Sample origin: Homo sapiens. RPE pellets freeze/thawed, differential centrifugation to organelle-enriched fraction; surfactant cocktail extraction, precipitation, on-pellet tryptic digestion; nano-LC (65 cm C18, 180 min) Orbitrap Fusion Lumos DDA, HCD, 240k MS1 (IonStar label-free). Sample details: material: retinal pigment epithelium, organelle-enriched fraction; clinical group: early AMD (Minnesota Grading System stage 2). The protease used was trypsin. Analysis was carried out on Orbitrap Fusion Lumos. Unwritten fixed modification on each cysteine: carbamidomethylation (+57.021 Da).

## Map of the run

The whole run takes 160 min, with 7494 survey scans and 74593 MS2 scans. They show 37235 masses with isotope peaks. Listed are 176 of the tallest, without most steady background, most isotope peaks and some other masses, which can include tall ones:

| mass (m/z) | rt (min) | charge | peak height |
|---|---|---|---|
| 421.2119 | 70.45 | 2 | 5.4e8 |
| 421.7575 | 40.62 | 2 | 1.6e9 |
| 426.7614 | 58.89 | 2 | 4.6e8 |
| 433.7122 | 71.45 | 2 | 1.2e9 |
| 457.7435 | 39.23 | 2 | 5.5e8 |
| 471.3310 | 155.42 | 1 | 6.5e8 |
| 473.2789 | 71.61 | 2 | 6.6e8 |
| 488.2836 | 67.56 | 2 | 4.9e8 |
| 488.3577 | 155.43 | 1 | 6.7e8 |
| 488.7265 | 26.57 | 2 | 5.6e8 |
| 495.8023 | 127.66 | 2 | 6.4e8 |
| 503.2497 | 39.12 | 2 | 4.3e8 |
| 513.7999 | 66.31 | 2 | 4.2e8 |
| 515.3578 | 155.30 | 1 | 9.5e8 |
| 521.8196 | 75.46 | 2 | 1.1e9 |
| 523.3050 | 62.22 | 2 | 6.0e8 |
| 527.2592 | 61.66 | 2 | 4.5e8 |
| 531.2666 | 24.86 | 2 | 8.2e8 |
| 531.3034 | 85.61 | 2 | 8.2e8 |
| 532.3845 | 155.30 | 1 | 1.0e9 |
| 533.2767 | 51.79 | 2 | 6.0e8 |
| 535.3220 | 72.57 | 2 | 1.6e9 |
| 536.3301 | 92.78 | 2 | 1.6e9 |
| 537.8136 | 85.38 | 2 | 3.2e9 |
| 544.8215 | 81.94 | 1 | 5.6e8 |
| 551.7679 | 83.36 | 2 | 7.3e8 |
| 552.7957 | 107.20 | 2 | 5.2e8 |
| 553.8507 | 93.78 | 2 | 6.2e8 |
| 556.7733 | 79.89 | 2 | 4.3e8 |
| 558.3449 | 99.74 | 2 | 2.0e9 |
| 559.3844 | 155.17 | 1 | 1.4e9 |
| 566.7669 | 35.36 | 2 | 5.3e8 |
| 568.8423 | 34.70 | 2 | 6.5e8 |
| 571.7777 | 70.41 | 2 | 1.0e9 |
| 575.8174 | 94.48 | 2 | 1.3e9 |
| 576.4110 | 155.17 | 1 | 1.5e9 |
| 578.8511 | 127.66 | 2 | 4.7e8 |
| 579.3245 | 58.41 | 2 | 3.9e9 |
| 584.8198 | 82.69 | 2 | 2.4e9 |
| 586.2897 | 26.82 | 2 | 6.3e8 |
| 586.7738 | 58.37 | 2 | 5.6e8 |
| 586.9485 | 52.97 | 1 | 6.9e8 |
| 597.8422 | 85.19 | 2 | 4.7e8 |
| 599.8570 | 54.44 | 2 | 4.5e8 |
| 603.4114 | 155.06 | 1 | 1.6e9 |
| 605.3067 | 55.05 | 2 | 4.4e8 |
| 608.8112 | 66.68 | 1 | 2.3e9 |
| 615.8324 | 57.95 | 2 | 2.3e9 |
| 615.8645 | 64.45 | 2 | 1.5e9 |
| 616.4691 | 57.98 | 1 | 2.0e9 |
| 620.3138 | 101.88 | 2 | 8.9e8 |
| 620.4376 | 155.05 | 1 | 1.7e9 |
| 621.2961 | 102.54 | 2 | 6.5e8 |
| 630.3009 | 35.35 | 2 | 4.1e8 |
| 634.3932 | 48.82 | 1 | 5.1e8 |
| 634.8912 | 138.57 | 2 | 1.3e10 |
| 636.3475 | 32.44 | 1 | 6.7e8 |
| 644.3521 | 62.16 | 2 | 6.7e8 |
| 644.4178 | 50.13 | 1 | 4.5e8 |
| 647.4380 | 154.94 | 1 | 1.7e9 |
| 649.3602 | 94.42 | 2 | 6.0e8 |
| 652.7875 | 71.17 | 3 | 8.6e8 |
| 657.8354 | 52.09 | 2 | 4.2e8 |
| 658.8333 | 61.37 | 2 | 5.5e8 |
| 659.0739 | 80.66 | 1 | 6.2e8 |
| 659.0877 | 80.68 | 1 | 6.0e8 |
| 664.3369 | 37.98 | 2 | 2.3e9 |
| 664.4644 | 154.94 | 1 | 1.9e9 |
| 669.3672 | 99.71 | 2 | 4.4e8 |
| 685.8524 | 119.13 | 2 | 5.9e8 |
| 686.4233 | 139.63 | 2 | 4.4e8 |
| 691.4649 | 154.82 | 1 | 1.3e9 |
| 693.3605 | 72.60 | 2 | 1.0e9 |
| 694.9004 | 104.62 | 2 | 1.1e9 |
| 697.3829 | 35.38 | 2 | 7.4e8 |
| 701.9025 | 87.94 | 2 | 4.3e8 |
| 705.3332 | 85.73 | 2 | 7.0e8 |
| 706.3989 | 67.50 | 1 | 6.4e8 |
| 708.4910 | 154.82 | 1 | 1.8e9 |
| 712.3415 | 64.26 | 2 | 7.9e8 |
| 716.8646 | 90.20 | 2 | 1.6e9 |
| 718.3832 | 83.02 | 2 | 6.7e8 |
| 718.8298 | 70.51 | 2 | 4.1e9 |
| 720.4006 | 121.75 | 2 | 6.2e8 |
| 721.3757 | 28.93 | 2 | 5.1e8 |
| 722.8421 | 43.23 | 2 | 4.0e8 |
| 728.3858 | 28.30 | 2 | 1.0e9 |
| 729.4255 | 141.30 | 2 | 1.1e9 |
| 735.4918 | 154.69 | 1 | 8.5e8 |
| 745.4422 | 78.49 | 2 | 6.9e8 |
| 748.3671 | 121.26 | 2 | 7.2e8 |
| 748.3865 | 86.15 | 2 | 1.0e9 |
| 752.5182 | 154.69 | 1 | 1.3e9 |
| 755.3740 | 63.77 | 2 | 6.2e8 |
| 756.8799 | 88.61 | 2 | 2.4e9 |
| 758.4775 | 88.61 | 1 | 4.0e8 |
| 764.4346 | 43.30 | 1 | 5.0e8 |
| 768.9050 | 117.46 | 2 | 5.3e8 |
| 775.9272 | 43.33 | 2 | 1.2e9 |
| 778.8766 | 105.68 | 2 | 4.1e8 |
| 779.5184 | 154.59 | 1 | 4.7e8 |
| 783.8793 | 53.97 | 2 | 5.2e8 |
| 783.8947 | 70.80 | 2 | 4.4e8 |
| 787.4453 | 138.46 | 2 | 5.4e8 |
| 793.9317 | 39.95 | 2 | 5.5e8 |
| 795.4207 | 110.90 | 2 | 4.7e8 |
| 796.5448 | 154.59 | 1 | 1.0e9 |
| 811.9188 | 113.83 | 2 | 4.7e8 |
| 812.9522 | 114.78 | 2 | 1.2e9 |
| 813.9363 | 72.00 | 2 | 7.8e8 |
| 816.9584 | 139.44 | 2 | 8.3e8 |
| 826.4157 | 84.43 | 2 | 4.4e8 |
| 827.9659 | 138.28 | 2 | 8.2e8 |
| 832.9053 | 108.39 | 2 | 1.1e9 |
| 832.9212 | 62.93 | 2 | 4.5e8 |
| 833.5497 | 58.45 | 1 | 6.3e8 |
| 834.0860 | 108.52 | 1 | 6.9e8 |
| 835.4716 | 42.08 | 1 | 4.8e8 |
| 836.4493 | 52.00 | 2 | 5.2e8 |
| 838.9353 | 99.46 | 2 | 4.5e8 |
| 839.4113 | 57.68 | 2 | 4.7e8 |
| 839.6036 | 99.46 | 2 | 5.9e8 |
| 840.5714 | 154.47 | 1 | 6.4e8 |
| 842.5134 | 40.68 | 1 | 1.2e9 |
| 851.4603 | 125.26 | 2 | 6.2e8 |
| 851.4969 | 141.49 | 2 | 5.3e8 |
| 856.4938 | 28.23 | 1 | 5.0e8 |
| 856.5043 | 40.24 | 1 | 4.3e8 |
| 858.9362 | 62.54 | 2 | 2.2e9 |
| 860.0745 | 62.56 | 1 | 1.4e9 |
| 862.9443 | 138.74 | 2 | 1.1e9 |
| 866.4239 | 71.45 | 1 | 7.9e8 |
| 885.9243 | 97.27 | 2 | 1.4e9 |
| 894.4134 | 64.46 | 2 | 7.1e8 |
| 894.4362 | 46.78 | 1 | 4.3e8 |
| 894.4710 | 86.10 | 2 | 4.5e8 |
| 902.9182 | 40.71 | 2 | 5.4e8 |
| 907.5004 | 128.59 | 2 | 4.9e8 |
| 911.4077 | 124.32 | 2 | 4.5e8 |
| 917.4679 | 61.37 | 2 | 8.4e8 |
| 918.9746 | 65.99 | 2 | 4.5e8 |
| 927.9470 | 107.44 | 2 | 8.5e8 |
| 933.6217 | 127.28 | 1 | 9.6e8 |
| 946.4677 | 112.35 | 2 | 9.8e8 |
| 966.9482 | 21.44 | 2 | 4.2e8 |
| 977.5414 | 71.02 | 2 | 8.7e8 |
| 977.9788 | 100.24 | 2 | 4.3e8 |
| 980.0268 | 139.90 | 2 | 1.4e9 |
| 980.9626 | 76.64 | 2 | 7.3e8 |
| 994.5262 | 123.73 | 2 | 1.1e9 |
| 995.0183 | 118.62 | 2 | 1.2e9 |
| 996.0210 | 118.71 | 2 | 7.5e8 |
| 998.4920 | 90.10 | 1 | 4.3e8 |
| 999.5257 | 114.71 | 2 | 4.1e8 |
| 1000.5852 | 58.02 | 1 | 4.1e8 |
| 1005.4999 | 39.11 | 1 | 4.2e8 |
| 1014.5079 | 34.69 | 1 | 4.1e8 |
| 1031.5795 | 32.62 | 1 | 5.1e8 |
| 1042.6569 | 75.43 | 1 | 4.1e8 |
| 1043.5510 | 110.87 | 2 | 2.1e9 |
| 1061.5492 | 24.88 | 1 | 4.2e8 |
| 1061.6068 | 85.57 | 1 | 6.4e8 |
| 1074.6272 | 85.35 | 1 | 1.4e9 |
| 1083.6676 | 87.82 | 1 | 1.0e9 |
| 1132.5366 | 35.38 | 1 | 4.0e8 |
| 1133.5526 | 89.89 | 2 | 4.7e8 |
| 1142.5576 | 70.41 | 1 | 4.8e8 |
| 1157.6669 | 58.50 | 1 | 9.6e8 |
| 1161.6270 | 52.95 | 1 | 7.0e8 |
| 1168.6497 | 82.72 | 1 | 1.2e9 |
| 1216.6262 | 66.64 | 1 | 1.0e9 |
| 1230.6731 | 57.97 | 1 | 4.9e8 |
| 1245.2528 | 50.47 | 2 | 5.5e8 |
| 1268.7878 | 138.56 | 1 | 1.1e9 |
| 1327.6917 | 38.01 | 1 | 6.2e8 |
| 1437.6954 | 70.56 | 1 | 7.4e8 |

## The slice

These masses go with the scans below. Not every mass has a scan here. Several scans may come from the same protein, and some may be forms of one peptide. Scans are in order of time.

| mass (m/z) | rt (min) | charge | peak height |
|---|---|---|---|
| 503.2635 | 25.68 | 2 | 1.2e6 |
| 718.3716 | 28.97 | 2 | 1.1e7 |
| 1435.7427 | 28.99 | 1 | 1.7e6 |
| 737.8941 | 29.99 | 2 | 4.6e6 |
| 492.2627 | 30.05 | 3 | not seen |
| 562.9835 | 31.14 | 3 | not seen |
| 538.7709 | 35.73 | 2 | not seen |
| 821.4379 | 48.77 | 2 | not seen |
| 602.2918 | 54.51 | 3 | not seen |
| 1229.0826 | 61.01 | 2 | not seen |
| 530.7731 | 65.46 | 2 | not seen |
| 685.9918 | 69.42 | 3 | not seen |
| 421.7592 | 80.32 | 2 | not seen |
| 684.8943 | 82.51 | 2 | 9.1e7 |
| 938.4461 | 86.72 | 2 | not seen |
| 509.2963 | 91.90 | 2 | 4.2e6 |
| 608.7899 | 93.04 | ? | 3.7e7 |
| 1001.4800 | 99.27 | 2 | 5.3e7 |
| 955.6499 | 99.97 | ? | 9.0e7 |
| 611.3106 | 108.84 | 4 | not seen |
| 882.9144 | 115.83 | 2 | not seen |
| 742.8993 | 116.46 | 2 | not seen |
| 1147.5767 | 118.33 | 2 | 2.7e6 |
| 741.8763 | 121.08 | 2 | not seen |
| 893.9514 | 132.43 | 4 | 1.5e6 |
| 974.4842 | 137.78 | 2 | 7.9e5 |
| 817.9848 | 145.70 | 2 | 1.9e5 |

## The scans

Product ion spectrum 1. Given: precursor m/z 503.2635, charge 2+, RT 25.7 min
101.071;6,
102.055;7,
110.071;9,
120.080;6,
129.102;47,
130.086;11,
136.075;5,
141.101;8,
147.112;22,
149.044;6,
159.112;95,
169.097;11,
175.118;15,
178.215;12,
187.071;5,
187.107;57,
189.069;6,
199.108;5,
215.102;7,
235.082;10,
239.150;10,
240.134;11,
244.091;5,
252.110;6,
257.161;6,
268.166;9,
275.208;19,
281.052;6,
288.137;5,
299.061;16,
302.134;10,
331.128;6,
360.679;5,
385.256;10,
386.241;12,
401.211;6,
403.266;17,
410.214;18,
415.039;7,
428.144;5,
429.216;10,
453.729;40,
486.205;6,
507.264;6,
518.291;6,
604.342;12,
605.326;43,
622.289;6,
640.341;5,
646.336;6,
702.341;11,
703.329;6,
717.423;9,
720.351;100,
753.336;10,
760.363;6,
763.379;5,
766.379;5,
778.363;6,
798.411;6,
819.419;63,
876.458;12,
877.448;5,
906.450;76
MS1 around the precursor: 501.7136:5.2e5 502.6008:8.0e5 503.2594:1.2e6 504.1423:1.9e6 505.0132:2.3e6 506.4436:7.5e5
Annotation:
m/z 101.071: Imm-Q
m/z 129.102: y1-H2O+
m/z 130.086: y1-NH3+
m/z 147.112: y1+
m/z 159.112: a2+
m/z 169.097: b2-H2O+
m/z 187.107: b2+
m/z 215.102: internal VD
m/z 244.091: internal DQ
m/z 257.161: internal QK
m/z 268.166: b3-H2O+
m/z 275.208: y2+
m/z 302.134: internal SVD
m/z 360.679: y6++
m/z 385.256: y3-H2O+
m/z 386.241: y3-NH3+
m/z 401.211: y7-H2O++
m/z 403.266: y3+
m/z 410.214: y7++
m/z 453.729: y8++
m/z 518.291: y4+
m/z 605.326: y5+
m/z 702.341: y6-H2O+
m/z 703.329: y6-NH3+
m/z 720.351: y6+
m/z 819.419: y7+
m/z 906.450: y8+
Match: VSVDSDQKK - 99%
Protein: Integrin alpha-V (ITGAV, P06756)

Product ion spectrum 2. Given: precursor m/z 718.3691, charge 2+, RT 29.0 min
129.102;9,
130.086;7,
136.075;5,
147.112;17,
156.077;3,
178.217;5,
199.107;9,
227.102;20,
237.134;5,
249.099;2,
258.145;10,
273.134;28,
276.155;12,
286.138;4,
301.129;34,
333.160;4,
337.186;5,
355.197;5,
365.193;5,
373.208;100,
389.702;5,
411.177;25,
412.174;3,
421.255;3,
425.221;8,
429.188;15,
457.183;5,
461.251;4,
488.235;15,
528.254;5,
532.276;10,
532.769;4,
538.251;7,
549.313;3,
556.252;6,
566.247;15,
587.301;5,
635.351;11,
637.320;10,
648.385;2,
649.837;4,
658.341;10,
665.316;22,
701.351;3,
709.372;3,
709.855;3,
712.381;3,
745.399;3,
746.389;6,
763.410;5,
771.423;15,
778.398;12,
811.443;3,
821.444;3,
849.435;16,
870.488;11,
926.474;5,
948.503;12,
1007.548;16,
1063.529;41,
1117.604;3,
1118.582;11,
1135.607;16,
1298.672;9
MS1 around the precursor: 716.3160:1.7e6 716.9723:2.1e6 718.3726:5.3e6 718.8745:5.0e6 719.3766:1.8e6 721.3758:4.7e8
Annotation:
m/z 129.102: y1-H2O+
m/z 130.086: y1-NH3+
m/z 136.075: Imm-Y
m/z 147.112: y1+
m/z 199.107: internal PE-CO
m/z 227.102: internal PE
m/z 237.134: internal HV
m/z 258.145: y2-H2O+
m/z 273.134: a2+
m/z 276.155: y2+
m/z 286.138: internal AVD
m/z 301.129: b2+
m/z 355.197: y3-H2O+
m/z 365.193: internal QHV
m/z 373.208: y3+
m/z 389.702: b6++
m/z 411.177: b3-H2O+
m/z 421.255: internal HVLA
m/z 425.221: b7++
m/z 429.188: b3+
m/z 488.235: y4+
m/z 528.254: internal YQHV
m/z 538.251: a4+
m/z 566.247: b4+
m/z 587.301: y5+
m/z 637.320: a5+
m/z 649.837: y11++
m/z 658.341: y6+
m/z 665.316: b5+
m/z 709.855: prec-NH3++
m/z 771.423: y7+
m/z 778.398: b6+
m/z 821.444: a7+
m/z 849.435: b7+
m/z 870.488: y8+
m/z 948.503: b8+
m/z 1007.548: y9+
m/z 1063.529: b9+
m/z 1117.604: y10-H2O+
m/z 1118.582: y10-NH3+
m/z 1135.607: y10+
m/z 1298.672: y11+
Match: HYQHVLAVDPEK - 99%
Protein: Amyloid beta precursor like protein 2 (APLP2, Q06481)

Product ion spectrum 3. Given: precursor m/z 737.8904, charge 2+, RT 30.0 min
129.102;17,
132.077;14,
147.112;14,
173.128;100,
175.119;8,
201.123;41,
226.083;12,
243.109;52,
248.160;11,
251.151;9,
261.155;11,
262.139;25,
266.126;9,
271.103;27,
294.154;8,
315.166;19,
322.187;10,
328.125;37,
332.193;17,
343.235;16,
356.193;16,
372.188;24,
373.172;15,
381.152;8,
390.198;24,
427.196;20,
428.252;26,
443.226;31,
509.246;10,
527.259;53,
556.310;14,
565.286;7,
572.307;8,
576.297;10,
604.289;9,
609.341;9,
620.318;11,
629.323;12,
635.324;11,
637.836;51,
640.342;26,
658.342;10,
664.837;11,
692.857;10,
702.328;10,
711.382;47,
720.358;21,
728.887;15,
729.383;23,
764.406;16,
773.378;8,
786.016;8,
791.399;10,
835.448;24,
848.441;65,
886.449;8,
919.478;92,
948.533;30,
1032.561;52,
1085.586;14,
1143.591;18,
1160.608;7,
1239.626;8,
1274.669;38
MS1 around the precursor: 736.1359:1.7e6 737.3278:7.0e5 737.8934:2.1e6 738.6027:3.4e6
Annotation:
m/z 129.102: y1-H2O+
m/z 147.112: y1+
m/z 173.128: a2+
m/z 201.123: b2+
m/z 243.109: internal NQ
m/z 251.151: internal LH
m/z 262.139: y2+
m/z 266.126: internal HQ
m/z 315.166: b3+
m/z 322.187: internal LAH
m/z 356.193: y6++
m/z 372.188: y3-H2O+
m/z 373.172: y3-NH3+
m/z 381.152: internal HQD
m/z 390.198: y3+
m/z 443.226: b4+
m/z 509.246: y4-H2O+
m/z 527.259: y4+
m/z 556.310: b5+
m/z 572.307: y10-NH3++
m/z 609.341: b6-H2O+
m/z 629.323: y11-NH3++
m/z 637.836: y11++
m/z 640.342: y5+
m/z 664.837: b12++
m/z 711.382: y6+
m/z 728.887: prec-H2O++
m/z 729.383: prec-NH3++
m/z 764.406: b7+
m/z 835.448: b8+
m/z 848.441: y7+
m/z 919.478: y8+
m/z 948.533: b9+
m/z 1032.561: y9+
m/z 1085.586: b10+
m/z 1143.591: y10-NH3+
m/z 1160.608: y10+
m/z 1274.669: y11+
Match: TVNQLAHALHQDK - 99%
Protein: Mitofusin-2 (MFN2, O95140)

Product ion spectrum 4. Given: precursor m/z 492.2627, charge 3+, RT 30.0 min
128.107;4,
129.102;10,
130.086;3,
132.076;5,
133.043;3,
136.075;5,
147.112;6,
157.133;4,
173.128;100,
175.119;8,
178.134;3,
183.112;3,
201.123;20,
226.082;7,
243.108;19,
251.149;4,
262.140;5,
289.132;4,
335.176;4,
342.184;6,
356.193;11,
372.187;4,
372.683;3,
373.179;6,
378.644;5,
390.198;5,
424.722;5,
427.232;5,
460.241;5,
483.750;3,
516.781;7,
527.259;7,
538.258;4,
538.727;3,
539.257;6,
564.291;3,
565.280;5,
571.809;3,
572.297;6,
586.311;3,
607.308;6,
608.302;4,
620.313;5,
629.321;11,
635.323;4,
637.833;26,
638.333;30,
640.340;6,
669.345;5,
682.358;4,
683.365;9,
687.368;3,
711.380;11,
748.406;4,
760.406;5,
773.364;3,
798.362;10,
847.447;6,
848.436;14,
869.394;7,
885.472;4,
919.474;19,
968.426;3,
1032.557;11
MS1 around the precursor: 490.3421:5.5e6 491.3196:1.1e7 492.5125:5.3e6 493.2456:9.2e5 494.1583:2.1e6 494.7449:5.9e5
The same neutral mass as scan 3, at another charge and at about the same time. Shared peaks include that scan's y4+, y5+, y6+, y6++, y7+, y8+, y9+ and y11++.
Annotation:
m/z 129.102: y1-H2O+
m/z 130.086: y1-NH3+
m/z 147.112: y1+
m/z 173.128: a2+
m/z 183.112: b2-H2O+
m/z 201.123: b2+
m/z 243.108: internal NQ
m/z 251.149: internal LH
m/z 262.140: y2+
m/z 356.193: y6++
m/z 372.187: y3-H2O+
m/z 390.198: y3+
m/z 424.722: y7++
m/z 427.232: internal NQLA
m/z 460.241: y8++
m/z 516.781: y9++
m/z 527.259: y4+
m/z 571.809: y10-H2O++
m/z 572.297: y10-NH3++
m/z 629.321: y11-NH3++
m/z 637.833: y11++
m/z 638.333: y11++ isotope
m/z 640.340: y5+
m/z 687.368: y12++
m/z 711.380: y6+
m/z 848.436: y7+
m/z 919.474: y8+
m/z 1032.557: y9+
Match: TVNQLAHALHQDK - 99%
Protein: Mitofusin-2 (MFN2, O95140)

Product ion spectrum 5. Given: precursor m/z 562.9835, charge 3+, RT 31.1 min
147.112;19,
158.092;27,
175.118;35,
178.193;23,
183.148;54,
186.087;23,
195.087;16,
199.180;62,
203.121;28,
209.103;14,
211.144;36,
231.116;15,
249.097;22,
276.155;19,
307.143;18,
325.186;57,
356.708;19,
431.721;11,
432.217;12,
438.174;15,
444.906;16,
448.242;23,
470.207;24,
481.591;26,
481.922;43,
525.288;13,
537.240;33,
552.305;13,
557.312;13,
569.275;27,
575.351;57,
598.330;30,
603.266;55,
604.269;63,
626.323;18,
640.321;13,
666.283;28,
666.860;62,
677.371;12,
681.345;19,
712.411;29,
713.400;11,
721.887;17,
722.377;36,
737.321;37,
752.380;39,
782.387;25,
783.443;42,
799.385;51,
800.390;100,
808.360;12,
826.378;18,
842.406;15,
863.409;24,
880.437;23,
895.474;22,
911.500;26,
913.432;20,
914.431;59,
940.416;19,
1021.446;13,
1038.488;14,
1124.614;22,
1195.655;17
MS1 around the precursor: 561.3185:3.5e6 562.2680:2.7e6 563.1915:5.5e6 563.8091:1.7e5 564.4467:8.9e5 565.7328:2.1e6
Annotation:
m/z 158.092: y1-NH3+
m/z 175.118: y1+
m/z 199.180: a2+
m/z 356.708: y6++
m/z 444.906: y12+++
m/z 525.288: y14+++
m/z 557.312: prec-NH3+++
m/z 575.351: y5+
m/z 598.330: y11++
m/z 666.860: y12++
m/z 677.371: b6+
m/z 712.411: y6+
m/z 721.887: y13-H2O++
m/z 722.377: y13-NH3++
m/z 783.443: y7+
m/z 911.500: y8+
m/z 1124.614: y10+
m/z 1195.655: y11+
Match: LIQHANVQAHSSLIR - 99%
Protein: Syntaxin-binding protein 2 (STXBP2, Q15833)

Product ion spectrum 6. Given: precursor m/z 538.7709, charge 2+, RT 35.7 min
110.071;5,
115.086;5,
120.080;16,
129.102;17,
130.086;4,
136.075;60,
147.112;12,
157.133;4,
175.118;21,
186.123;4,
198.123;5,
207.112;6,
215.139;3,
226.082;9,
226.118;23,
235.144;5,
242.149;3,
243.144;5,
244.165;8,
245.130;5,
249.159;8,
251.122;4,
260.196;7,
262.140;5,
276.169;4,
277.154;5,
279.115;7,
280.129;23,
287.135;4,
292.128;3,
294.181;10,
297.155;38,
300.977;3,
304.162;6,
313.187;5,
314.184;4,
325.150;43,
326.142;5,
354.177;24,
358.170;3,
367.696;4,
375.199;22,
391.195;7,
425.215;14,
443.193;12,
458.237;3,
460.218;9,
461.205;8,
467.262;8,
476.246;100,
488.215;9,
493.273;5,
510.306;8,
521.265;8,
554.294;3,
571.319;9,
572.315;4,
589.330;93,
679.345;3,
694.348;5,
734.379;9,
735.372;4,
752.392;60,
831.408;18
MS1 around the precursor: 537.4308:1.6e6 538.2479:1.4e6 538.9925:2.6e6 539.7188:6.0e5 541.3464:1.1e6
Annotation:
m/z 136.075: Imm-Y
m/z 175.118: y1+
m/z 215.139: internal LT
m/z 226.082: b2+
m/z 249.159: internal YL-CO
m/z 277.154: internal YL
m/z 287.135: y2-NH3+
m/z 297.155: a3+
m/z 304.162: y2+
m/z 325.150: b3+
m/z 358.170: y3-NH3+
m/z 367.696: y6-H2O++
m/z 375.199: y3+
m/z 458.237: y4-H2O+
m/z 460.218: a4+
m/z 476.246: y4+
m/z 488.215: b4+
m/z 571.319: y5-H2O+
m/z 589.330: y5+
m/z 734.379: y6-H2O+
m/z 735.372: y6-NH3+
m/z 752.392: y6+
Match: [Glu->pyro-Glu]-ENVYLTAER - 75%
Protein: Retinol dehydrogenase 10 (RDH10, Q8IZV5), if the peptide is right

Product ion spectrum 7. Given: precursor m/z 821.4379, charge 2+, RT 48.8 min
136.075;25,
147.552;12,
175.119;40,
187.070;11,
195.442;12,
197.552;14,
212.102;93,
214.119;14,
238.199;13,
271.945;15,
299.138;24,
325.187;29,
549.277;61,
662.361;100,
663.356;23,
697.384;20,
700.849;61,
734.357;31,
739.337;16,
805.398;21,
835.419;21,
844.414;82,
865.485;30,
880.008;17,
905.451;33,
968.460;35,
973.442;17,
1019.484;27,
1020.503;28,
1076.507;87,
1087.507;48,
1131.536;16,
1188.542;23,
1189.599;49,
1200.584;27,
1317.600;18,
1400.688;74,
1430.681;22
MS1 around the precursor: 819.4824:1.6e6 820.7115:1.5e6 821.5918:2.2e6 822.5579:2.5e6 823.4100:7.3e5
Annotation:
m/z 136.075: Imm-Y
m/z 175.119: y1+
m/z 187.070: internal AD
m/z 212.102: internal PN
m/z 325.187: internal PNL
m/z 549.277: y4+
m/z 662.361: y5+
m/z 700.849: y13++
m/z 865.485: b9+
m/z 905.451: y8+
m/z 1019.484: y9+
m/z 1076.507: y10+
m/z 1189.599: y11+
m/z 1400.688: y13+
Match: LKPNLGNGADLPNYR - 99%
Protein: Nuclear migration protein nudC (NUDC, Q9Y266)

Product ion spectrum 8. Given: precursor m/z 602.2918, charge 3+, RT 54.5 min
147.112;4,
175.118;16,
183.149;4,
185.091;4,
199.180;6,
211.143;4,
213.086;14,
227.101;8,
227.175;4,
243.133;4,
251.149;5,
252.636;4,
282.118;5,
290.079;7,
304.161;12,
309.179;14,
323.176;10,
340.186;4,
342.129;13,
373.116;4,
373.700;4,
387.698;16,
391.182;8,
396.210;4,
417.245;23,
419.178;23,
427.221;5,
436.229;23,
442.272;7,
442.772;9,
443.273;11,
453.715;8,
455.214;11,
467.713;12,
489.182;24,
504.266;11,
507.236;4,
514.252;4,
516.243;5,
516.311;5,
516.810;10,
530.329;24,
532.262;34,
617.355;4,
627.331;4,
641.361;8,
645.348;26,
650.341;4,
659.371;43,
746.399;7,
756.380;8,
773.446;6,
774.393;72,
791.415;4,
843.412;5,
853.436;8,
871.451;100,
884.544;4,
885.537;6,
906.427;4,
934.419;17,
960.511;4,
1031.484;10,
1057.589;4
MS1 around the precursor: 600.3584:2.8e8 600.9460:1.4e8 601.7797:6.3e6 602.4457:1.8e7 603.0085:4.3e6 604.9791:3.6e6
Annotation:
m/z 175.118: y1+
m/z 185.091: internal PD-CO
m/z 199.180: internal LL-CO
m/z 213.086: internal PD
m/z 227.175: internal LL
m/z 243.133: internal LE
m/z 251.149: internal HL
m/z 282.118: b3+
m/z 290.079: internal EC
m/z 304.161: y2+
m/z 323.176: b6++
m/z 342.129: internal PDE
m/z 373.116: internal CPD
m/z 387.698: b7++
m/z 391.182: a4+
m/z 417.245: y3+
m/z 419.178: b4+
m/z 427.221: y7-H2O++
m/z 436.229: y7++
m/z 455.214: internal PDEL
m/z 467.713: b8++
m/z 504.266: a5+
m/z 507.236: b9-H2O++
m/z 514.252: b5-H2O+
m/z 516.243: b9++
m/z 530.329: y4+
m/z 532.262: b5+
m/z 617.355: a6+
m/z 627.331: b6-H2O+
m/z 641.361: y5-H2O+
m/z 645.348: b6+
m/z 659.371: y5+
m/z 756.380: b7-H2O+
m/z 774.393: b7+
m/z 853.436: y7-H2O+
m/z 871.451: y7+
m/z 906.427: a8+
m/z 934.419: b8+
Match: SGHHLLECPDELIER - 99%
Protein: Retinol dehydrogenase 10 (RDH10, Q8IZV5)

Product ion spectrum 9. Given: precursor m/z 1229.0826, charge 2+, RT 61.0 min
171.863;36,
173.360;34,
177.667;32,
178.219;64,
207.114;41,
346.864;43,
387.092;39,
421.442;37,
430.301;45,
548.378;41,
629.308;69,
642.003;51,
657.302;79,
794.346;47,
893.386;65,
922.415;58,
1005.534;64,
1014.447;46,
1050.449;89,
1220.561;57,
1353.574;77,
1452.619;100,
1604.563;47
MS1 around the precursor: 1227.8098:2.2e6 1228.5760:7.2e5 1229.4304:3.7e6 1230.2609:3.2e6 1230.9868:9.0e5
Annotation:
m/z 430.301: y4+
m/z 657.302: b5+
m/z 794.346: b6+
m/z 893.386: b15++
m/z 922.415: b7+
m/z 1005.534: y9+
m/z 1014.447: b17++
m/z 1220.561: prec-NH3++
m/z 1353.574: b11+
m/z 1452.619: b12+
Match: YQDHLHQCAEAVAFDQNALVK - 90%
Protein: BLOC-1-related complex subunit 5 (BORCS5, Q969J3)

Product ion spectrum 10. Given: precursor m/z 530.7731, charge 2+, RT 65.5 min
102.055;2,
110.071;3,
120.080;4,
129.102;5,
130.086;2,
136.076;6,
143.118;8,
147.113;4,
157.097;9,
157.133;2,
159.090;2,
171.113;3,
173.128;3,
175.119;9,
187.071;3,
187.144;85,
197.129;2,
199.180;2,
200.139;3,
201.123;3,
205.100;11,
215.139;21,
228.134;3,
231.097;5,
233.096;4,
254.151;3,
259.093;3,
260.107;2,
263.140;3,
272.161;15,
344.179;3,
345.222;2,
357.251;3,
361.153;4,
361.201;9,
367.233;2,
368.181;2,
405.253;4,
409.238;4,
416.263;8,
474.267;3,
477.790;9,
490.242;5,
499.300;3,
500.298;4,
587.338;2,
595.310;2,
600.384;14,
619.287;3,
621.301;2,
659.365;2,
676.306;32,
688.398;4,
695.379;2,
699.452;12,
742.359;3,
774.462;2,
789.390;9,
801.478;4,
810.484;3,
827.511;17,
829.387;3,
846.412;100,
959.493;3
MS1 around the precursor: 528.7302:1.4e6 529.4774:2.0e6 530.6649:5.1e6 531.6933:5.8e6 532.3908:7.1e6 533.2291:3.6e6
Annotation:
m/z 102.055: Imm-E
m/z 143.118: internal LG-CO
m/z 159.090: Imm-W
m/z 171.113: internal LG
m/z 175.119: y1+
m/z 187.071: internal GE
m/z 187.144: a2+
m/z 197.129: b2-H2O+
m/z 215.139: b2+
m/z 228.134: internal GLG
m/z 231.097: internal EE-CO
m/z 254.151: b3-H2O+
m/z 259.093: internal EE
m/z 272.161: b3+
m/z 361.201: y2+
m/z 367.233: b4-H2O+
m/z 490.242: y3+
m/z 619.287: y4+
m/z 676.306: y5+
m/z 789.390: y6+
m/z 829.387: y7-NH3+
m/z 846.412: y7+
m/z 959.493: y8+
Match: TLGLGEEWR - 99%
Protein: Multifunctional procollagen lysine hydroxylase and glycosyltransferase LH3 (PLOD3, O60568)

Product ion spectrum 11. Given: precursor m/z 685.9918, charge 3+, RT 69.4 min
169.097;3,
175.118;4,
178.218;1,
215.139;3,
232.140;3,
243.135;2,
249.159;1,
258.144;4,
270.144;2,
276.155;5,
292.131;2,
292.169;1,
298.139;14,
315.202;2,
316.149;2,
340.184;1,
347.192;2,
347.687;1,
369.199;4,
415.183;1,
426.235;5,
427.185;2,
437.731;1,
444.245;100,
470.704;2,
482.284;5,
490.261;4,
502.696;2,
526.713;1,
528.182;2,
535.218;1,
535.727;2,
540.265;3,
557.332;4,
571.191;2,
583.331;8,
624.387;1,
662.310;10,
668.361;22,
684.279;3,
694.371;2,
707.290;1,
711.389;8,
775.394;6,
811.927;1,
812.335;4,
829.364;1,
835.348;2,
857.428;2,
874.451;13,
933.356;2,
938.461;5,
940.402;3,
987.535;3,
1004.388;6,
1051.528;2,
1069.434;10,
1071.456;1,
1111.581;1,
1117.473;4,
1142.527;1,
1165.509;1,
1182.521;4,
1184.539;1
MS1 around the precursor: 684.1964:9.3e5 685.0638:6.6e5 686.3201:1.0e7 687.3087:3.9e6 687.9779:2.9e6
Annotation: nothing assigned
Match: no reliable match

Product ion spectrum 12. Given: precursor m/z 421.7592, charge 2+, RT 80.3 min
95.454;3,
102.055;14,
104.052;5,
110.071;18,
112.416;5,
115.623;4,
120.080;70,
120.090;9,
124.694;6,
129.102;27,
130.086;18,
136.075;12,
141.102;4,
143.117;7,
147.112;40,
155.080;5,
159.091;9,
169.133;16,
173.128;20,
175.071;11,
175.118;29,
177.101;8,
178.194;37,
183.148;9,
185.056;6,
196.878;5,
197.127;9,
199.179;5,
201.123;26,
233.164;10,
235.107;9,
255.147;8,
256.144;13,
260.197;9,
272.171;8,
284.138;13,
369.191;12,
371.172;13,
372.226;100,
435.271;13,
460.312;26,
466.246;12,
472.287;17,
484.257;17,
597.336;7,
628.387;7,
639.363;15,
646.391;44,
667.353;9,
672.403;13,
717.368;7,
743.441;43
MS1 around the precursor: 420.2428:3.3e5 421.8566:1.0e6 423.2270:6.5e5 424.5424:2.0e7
Annotation:
m/z 129.102: y1-H2O+
m/z 130.086: y1-NH3+
m/z 147.112: y1+
m/z 159.091: Imm-W
m/z 169.133: a2+
m/z 197.127: b2+
m/z 260.197: y2+
m/z 371.172: internal PWS
m/z 372.226: y6++
m/z 460.312: y4+
m/z 484.257: internal PWSL
m/z 597.336: internal PWSLL
m/z 628.387: y5-H2O+
m/z 646.391: y5+
m/z 743.441: y6+
Match: VPWSLLK - 98%
Protein: Isoform 3 of Legumain (LGMN, Q99538-3)

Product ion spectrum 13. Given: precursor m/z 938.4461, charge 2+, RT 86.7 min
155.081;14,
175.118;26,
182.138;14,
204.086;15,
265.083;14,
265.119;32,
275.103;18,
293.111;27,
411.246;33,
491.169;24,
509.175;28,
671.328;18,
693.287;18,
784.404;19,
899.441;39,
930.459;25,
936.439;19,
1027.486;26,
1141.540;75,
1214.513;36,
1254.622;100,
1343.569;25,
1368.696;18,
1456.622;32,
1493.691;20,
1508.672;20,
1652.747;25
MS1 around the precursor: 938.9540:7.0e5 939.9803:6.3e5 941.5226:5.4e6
Annotation:
m/z 175.118: y1+
m/z 265.119: a2+
m/z 275.103: b2-H2O+
m/z 293.111: b2+
m/z 411.246: y3+
m/z 491.169: b4-H2O+
m/z 671.328: y5+
m/z 784.404: y6+
m/z 899.441: y7+
m/z 1027.486: y8+
m/z 1141.540: y9+
m/z 1254.622: y10+
Match: EYESILNQDLMEHVR - 99%
Protein: Guanine nucleotide exchange factor DBS (MCF2L, O15068)

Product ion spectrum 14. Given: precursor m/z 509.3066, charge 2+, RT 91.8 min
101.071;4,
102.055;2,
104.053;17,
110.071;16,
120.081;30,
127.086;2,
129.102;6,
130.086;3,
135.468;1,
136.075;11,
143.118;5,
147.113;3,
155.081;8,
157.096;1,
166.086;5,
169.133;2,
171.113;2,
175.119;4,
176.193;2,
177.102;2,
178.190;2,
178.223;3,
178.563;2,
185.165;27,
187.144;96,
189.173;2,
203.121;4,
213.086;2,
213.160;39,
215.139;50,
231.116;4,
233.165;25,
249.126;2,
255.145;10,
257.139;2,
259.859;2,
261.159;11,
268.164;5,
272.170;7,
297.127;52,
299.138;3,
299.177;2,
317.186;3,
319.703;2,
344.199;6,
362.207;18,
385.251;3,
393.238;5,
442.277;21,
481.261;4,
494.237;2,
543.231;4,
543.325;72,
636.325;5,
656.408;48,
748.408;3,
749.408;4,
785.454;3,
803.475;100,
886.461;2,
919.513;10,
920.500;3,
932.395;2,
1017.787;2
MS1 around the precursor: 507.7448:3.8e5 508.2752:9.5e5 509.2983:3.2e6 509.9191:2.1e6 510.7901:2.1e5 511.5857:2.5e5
Annotation:
m/z 120.081: Imm-F
m/z 143.118: internal GL-CO
m/z 171.113: internal GL
m/z 175.119: y1+
m/z 187.144: a2+
m/z 215.139: b2+
m/z 233.165: internal LF-CO
m/z 255.145: y2-NH3+
m/z 261.159: internal LF
m/z 268.164: internal GLP
m/z 272.170: y2+
m/z 319.703: y6-H2O++
m/z 344.199: b3-H2O+
m/z 362.207: b3+
m/z 385.251: y3+
m/z 393.238: y7-H2O++
m/z 442.277: y4+
m/z 543.325: y5+
m/z 656.408: y6+
m/z 803.475: y7+
Match: TLFITGLPR - 99%
Protein: Mechanosensitive cation channel TMEM63A (TMEM63A, O94886)

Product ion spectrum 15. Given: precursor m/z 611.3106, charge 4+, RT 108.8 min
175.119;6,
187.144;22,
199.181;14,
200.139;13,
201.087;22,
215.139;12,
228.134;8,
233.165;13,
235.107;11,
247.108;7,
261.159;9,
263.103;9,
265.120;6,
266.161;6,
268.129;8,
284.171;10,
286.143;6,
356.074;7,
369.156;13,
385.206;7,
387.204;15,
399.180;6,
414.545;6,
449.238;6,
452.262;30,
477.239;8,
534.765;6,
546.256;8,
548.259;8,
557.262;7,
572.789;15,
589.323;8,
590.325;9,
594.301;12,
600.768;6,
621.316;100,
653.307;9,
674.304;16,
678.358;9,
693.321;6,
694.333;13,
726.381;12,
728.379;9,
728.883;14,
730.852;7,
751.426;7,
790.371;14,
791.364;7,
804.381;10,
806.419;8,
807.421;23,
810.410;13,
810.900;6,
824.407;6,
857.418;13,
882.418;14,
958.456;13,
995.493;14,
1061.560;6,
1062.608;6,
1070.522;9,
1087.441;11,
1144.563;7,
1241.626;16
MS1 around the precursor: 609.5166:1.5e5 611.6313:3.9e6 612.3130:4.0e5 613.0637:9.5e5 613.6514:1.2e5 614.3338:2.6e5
Annotation:
m/z 187.144: a2+
m/z 215.139: b2+
m/z 266.161: y2-H2O+
m/z 284.171: y2+
m/z 385.206: internal PSTV
m/z 414.545: y11+++
m/z 449.238: a4+
m/z 452.262: y4+
m/z 477.239: b4+
m/z 572.789: y10++
m/z 589.323: y5+
m/z 590.325: b5+
m/z 621.316: y11++
m/z 653.307: internal PSTVMH
m/z 726.381: y6+
m/z 728.379: y13++
m/z 728.883: y13++ isotope
m/z 806.419: b7-H2O+
m/z 824.407: b7+
m/z 857.418: y7+
m/z 1070.522: b9-H2O+
m/z 1144.563: y10+
m/z 1241.626: y11+
Match: LTDFLSFYTLPSTVMHHPAHK - 99%
Protein: Glycylpeptide N-tetradecanoyltransferase 2 (NMT2, O60551)

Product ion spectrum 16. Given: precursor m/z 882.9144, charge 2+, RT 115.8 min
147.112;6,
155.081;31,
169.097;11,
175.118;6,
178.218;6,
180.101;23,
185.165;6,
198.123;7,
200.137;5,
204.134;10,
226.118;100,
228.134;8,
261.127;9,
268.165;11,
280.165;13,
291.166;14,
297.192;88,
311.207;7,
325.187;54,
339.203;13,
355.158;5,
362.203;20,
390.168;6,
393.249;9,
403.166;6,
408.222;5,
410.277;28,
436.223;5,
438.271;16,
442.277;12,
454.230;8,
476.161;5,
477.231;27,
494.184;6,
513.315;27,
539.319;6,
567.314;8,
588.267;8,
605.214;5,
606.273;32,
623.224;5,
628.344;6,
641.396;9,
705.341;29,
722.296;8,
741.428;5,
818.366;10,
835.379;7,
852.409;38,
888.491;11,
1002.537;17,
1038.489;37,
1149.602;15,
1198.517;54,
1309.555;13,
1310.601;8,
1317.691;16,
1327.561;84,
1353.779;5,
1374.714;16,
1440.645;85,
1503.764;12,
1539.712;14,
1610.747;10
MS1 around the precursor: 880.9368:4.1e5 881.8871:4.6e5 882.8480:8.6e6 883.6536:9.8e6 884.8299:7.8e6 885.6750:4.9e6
Annotation:
m/z 147.112: y1+
m/z 155.081: b2+
m/z 169.097: internal PA
m/z 198.123: a3+
m/z 204.134: y2+
m/z 226.118: b3+
m/z 268.165: internal PAV
m/z 291.166: y3+
m/z 297.192: a4+
m/z 325.187: b4+
m/z 362.203: y4+
m/z 403.166: internal IEC
m/z 410.277: a5+
m/z 438.271: b5+
m/z 476.161: internal ECW
m/z 477.231: y5+
m/z 494.184: internal CWF
m/z 539.319: a6+
m/z 567.314: b6+
m/z 588.267: y6-H2O+
m/z 606.273: y6+
m/z 623.224: internal ECWF
m/z 705.341: y7+
m/z 835.379: y8-NH3+
m/z 852.409: y8+
m/z 1038.489: y9+
m/z 1198.517: y10+
m/z 1309.555: y11-H2O+
m/z 1327.561: y11+
m/z 1440.645: y12+
m/z 1539.712: y13+
m/z 1610.747: y14+
Match: GPAVIECWFVEDASGK - 99%
Protein: Tapasin (TAPBP, O15533)

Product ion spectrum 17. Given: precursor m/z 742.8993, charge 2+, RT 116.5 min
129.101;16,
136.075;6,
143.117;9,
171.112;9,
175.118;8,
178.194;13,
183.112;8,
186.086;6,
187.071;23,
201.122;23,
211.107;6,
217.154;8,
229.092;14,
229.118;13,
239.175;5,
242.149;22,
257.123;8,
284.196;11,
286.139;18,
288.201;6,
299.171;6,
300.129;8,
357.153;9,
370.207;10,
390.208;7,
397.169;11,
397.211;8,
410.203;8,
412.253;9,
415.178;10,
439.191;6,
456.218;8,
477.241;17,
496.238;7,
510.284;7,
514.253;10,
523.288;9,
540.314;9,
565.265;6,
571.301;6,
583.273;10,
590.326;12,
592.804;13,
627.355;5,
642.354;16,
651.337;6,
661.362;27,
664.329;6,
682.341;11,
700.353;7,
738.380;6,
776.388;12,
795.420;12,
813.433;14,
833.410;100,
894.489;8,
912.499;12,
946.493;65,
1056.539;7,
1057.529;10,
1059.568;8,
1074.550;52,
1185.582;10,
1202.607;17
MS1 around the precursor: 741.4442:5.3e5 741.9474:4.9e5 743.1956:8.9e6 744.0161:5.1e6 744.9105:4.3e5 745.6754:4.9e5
Annotation:
m/z 201.122: a2+
m/z 211.107: b2-H2O+
m/z 217.154: y2+
m/z 229.118: b2+
m/z 286.139: b3+
m/z 300.129: internal NNA
m/z 357.153: internal NNAG
m/z 397.169: b4-H2O+
m/z 415.178: b4+
m/z 496.238: b5-H2O+
m/z 514.253: b5+
m/z 583.273: b6-H2O+
m/z 682.341: b7-H2O+
m/z 700.353: b7+
m/z 795.420: b8-H2O+
m/z 813.433: b8+
m/z 894.489: b9-H2O+
m/z 912.499: b9+
Match: EVGEVSVLVNNAGVV - 99%
Protein: Retinol dehydrogenase 10 (RDH10, Q8IZV5)

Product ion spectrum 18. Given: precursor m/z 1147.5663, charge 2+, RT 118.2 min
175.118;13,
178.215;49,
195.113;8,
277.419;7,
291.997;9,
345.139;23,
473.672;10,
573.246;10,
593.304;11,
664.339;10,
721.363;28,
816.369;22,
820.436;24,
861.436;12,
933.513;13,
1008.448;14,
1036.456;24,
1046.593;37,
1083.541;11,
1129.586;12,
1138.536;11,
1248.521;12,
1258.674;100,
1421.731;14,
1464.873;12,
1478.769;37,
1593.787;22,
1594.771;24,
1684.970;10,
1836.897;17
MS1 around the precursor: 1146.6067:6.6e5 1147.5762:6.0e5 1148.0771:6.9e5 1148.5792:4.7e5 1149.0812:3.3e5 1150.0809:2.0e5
Annotation:
m/z 175.118: y1+
m/z 345.139: b4+
m/z 573.246: b6+
m/z 593.304: y5+
m/z 664.339: y6+
m/z 721.363: y7+
m/z 816.369: b8+
m/z 820.436: y8+
m/z 861.436: y16++
m/z 933.513: y9+
m/z 1036.456: b10+
m/z 1046.593: y10+
m/z 1083.541: y20++
m/z 1248.521: b12+
m/z 1258.674: y12+
m/z 1421.731: y13+
m/z 1478.769: y14+
m/z 1593.787: y15+
m/z 1836.897: y17+
Match: GATDIDKN[Deamidated]GYPDLIVGAFGVDR - 99%
Protein: Integrin alpha-V (ITGAV, P06756)

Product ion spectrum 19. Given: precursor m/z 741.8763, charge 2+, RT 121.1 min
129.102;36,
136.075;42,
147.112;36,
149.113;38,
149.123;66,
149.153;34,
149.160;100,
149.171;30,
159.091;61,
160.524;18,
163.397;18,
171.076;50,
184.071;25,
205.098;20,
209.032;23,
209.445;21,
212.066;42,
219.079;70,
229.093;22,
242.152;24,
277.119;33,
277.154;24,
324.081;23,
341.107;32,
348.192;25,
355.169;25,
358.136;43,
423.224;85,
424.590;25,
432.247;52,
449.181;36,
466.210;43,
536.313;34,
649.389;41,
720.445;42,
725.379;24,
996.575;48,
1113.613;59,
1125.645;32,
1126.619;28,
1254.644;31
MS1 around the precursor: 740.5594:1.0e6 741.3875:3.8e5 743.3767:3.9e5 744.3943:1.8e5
Annotation:
m/z 129.102: y1-H2O+
m/z 136.075: Imm-Y
m/z 147.112: y1+
m/z 212.066: b2-NH3+
m/z 229.093: b2+
m/z 341.107: b3-NH3+
m/z 348.192: internal YLA
m/z 358.136: b3+
m/z 423.224: y3+
m/z 536.313: y4+
m/z 649.389: y5+
m/z 996.575: y8+
m/z 1254.644: y10+
Match: NNEEYLALIFEK - 99%
Protein: Sulfhydryl oxidase 1 (QSOX1, O00391)

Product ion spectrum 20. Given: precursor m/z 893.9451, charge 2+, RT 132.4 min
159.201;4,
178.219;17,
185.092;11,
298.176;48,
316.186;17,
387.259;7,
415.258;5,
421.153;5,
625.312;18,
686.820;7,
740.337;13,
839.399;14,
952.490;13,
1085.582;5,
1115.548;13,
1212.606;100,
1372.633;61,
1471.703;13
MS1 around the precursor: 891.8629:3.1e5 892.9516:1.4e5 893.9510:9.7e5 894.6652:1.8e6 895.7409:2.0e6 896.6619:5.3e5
Annotation:
m/z 185.092: b2-H2O+
m/z 298.176: b3-H2O+
m/z 316.186: b3+
m/z 387.259: a4+
m/z 415.258: b4+
m/z 421.153: internal CPY
m/z 625.312: y5+
m/z 686.820: y11++
m/z 740.337: y6+
m/z 839.399: y7+
m/z 952.490: y8+
m/z 1115.548: y9+
m/z 1212.606: y10+
m/z 1372.633: y11+
m/z 1471.703: y12+
Match: TTLVCPYLVDTGMFR[Methyl] - 80%
Protein: Retinol dehydrogenase 10 (RDH10, Q8IZV5), if the peptide is right

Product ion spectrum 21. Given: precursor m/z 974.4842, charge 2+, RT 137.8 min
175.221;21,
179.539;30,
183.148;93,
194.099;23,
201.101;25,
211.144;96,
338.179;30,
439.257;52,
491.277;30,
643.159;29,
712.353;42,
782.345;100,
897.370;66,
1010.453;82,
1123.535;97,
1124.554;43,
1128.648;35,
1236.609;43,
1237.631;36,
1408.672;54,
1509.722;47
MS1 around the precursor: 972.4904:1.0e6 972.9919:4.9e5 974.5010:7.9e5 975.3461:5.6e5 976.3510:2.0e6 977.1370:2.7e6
Annotation:
m/z 183.148: a2+
m/z 211.144: b2+
m/z 338.179: y2+
m/z 439.257: b4+
m/z 712.353: b7+
m/z 782.345: y7+
m/z 897.370: y8+
m/z 1010.453: y9+
m/z 1123.535: y10+
m/z 1236.609: y11+
m/z 1408.672: y13+
m/z 1509.722: y14+
Match: PLLDTGDIIIDGGNSEYR - 99%
Protein: 6-phosphogluconate dehydrogenase, decarboxylating (PGD, P52209)

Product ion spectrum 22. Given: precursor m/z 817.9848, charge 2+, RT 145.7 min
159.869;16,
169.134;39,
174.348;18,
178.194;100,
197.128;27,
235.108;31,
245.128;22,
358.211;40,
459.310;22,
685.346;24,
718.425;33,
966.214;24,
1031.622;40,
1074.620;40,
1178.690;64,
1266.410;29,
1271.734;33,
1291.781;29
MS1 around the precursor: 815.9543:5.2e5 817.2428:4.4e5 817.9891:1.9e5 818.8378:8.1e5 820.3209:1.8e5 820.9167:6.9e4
Annotation:
m/z 169.134: a2+
m/z 197.128: b2+
m/z 358.211: internal PFL
m/z 718.425: y6+
m/z 1031.622: y9+
m/z 1178.690: y10+
m/z 1291.781: y11+
Match: VPFLFTIVPFSVLR - 90%
Protein: Lysosomal proton-coupled steroid conjugate and bile acid symporter SLC46A3 (SLC46A3, Q7Z3Q1)

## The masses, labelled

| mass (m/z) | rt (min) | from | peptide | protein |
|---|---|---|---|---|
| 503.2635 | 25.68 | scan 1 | VSVDSDQKK | ITGAV |
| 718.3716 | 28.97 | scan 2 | HYQHVLAVDPEK | APLP2 |
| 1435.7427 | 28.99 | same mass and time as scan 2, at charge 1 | HYQHVLAVDPEK | APLP2 |
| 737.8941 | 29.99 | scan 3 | TVNQLAHALHQDK | MFN2 |
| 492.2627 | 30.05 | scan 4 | TVNQLAHALHQDK | MFN2 |
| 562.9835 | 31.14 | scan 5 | LIQHANVQAHSSLIR | STXBP2 |
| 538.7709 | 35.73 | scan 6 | [Glu->pyro-Glu]-ENVYLTAER (uncertain) | RDH10, if the peptide is right |
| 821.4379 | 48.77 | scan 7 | LKPNLGNGADLPNYR | NUDC |
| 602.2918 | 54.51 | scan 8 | SGHHLLECPDELIER | RDH10 |
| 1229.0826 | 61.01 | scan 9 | YQDHLHQCAEAVAFDQNALVK | BORCS5 |
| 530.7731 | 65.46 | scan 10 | TLGLGEEWR | PLOD3 |
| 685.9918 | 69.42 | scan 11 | not assigned | - |
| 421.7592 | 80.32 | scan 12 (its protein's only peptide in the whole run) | VPWSLLK | LGMN (rests on one peptide) |
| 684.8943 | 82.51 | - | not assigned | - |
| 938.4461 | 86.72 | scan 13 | EYESILNQDLMEHVR | MCF2L |
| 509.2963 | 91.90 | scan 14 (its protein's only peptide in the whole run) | TLFITGLPR | TMEM63A (rests on one peptide) |
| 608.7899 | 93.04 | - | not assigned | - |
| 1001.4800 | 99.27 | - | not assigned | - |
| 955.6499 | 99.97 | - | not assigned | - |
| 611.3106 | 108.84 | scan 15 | LTDFLSFYTLPSTVMHHPAHK | NMT2 |
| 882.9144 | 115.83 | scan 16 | GPAVIECWFVEDASGK | TAPBP |
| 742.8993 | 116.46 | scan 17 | EVGEVSVLVNNAGVV | RDH10 |
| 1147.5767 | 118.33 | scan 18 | GATDIDKN[Deamidated]GYPDLIVGAFGVDR | ITGAV |
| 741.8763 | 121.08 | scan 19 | NNEEYLALIFEK | QSOX1 |
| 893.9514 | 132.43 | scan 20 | TTLVCPYLVDTGMFR[Methyl] (uncertain) | RDH10, if the peptide is right |
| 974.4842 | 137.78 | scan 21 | PLLDTGDIIIDGGNSEYR | PGD |
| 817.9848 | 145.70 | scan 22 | VPFLFTIVPFSVLR | SLC46A3 |

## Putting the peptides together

- Scans 1 and 18: 2 peptides of Integrin alpha-V (ITGAV, P06756). These scans cover residues 440-461 and 638-646 of its 1048 residues.
- Scans 8 and 17: 2 peptides of Retinol dehydrogenase 10 (RDH10, Q8IZV5). These scans cover residues 135-164 of its 341 residues. Scans 6 and 20 may belong here too.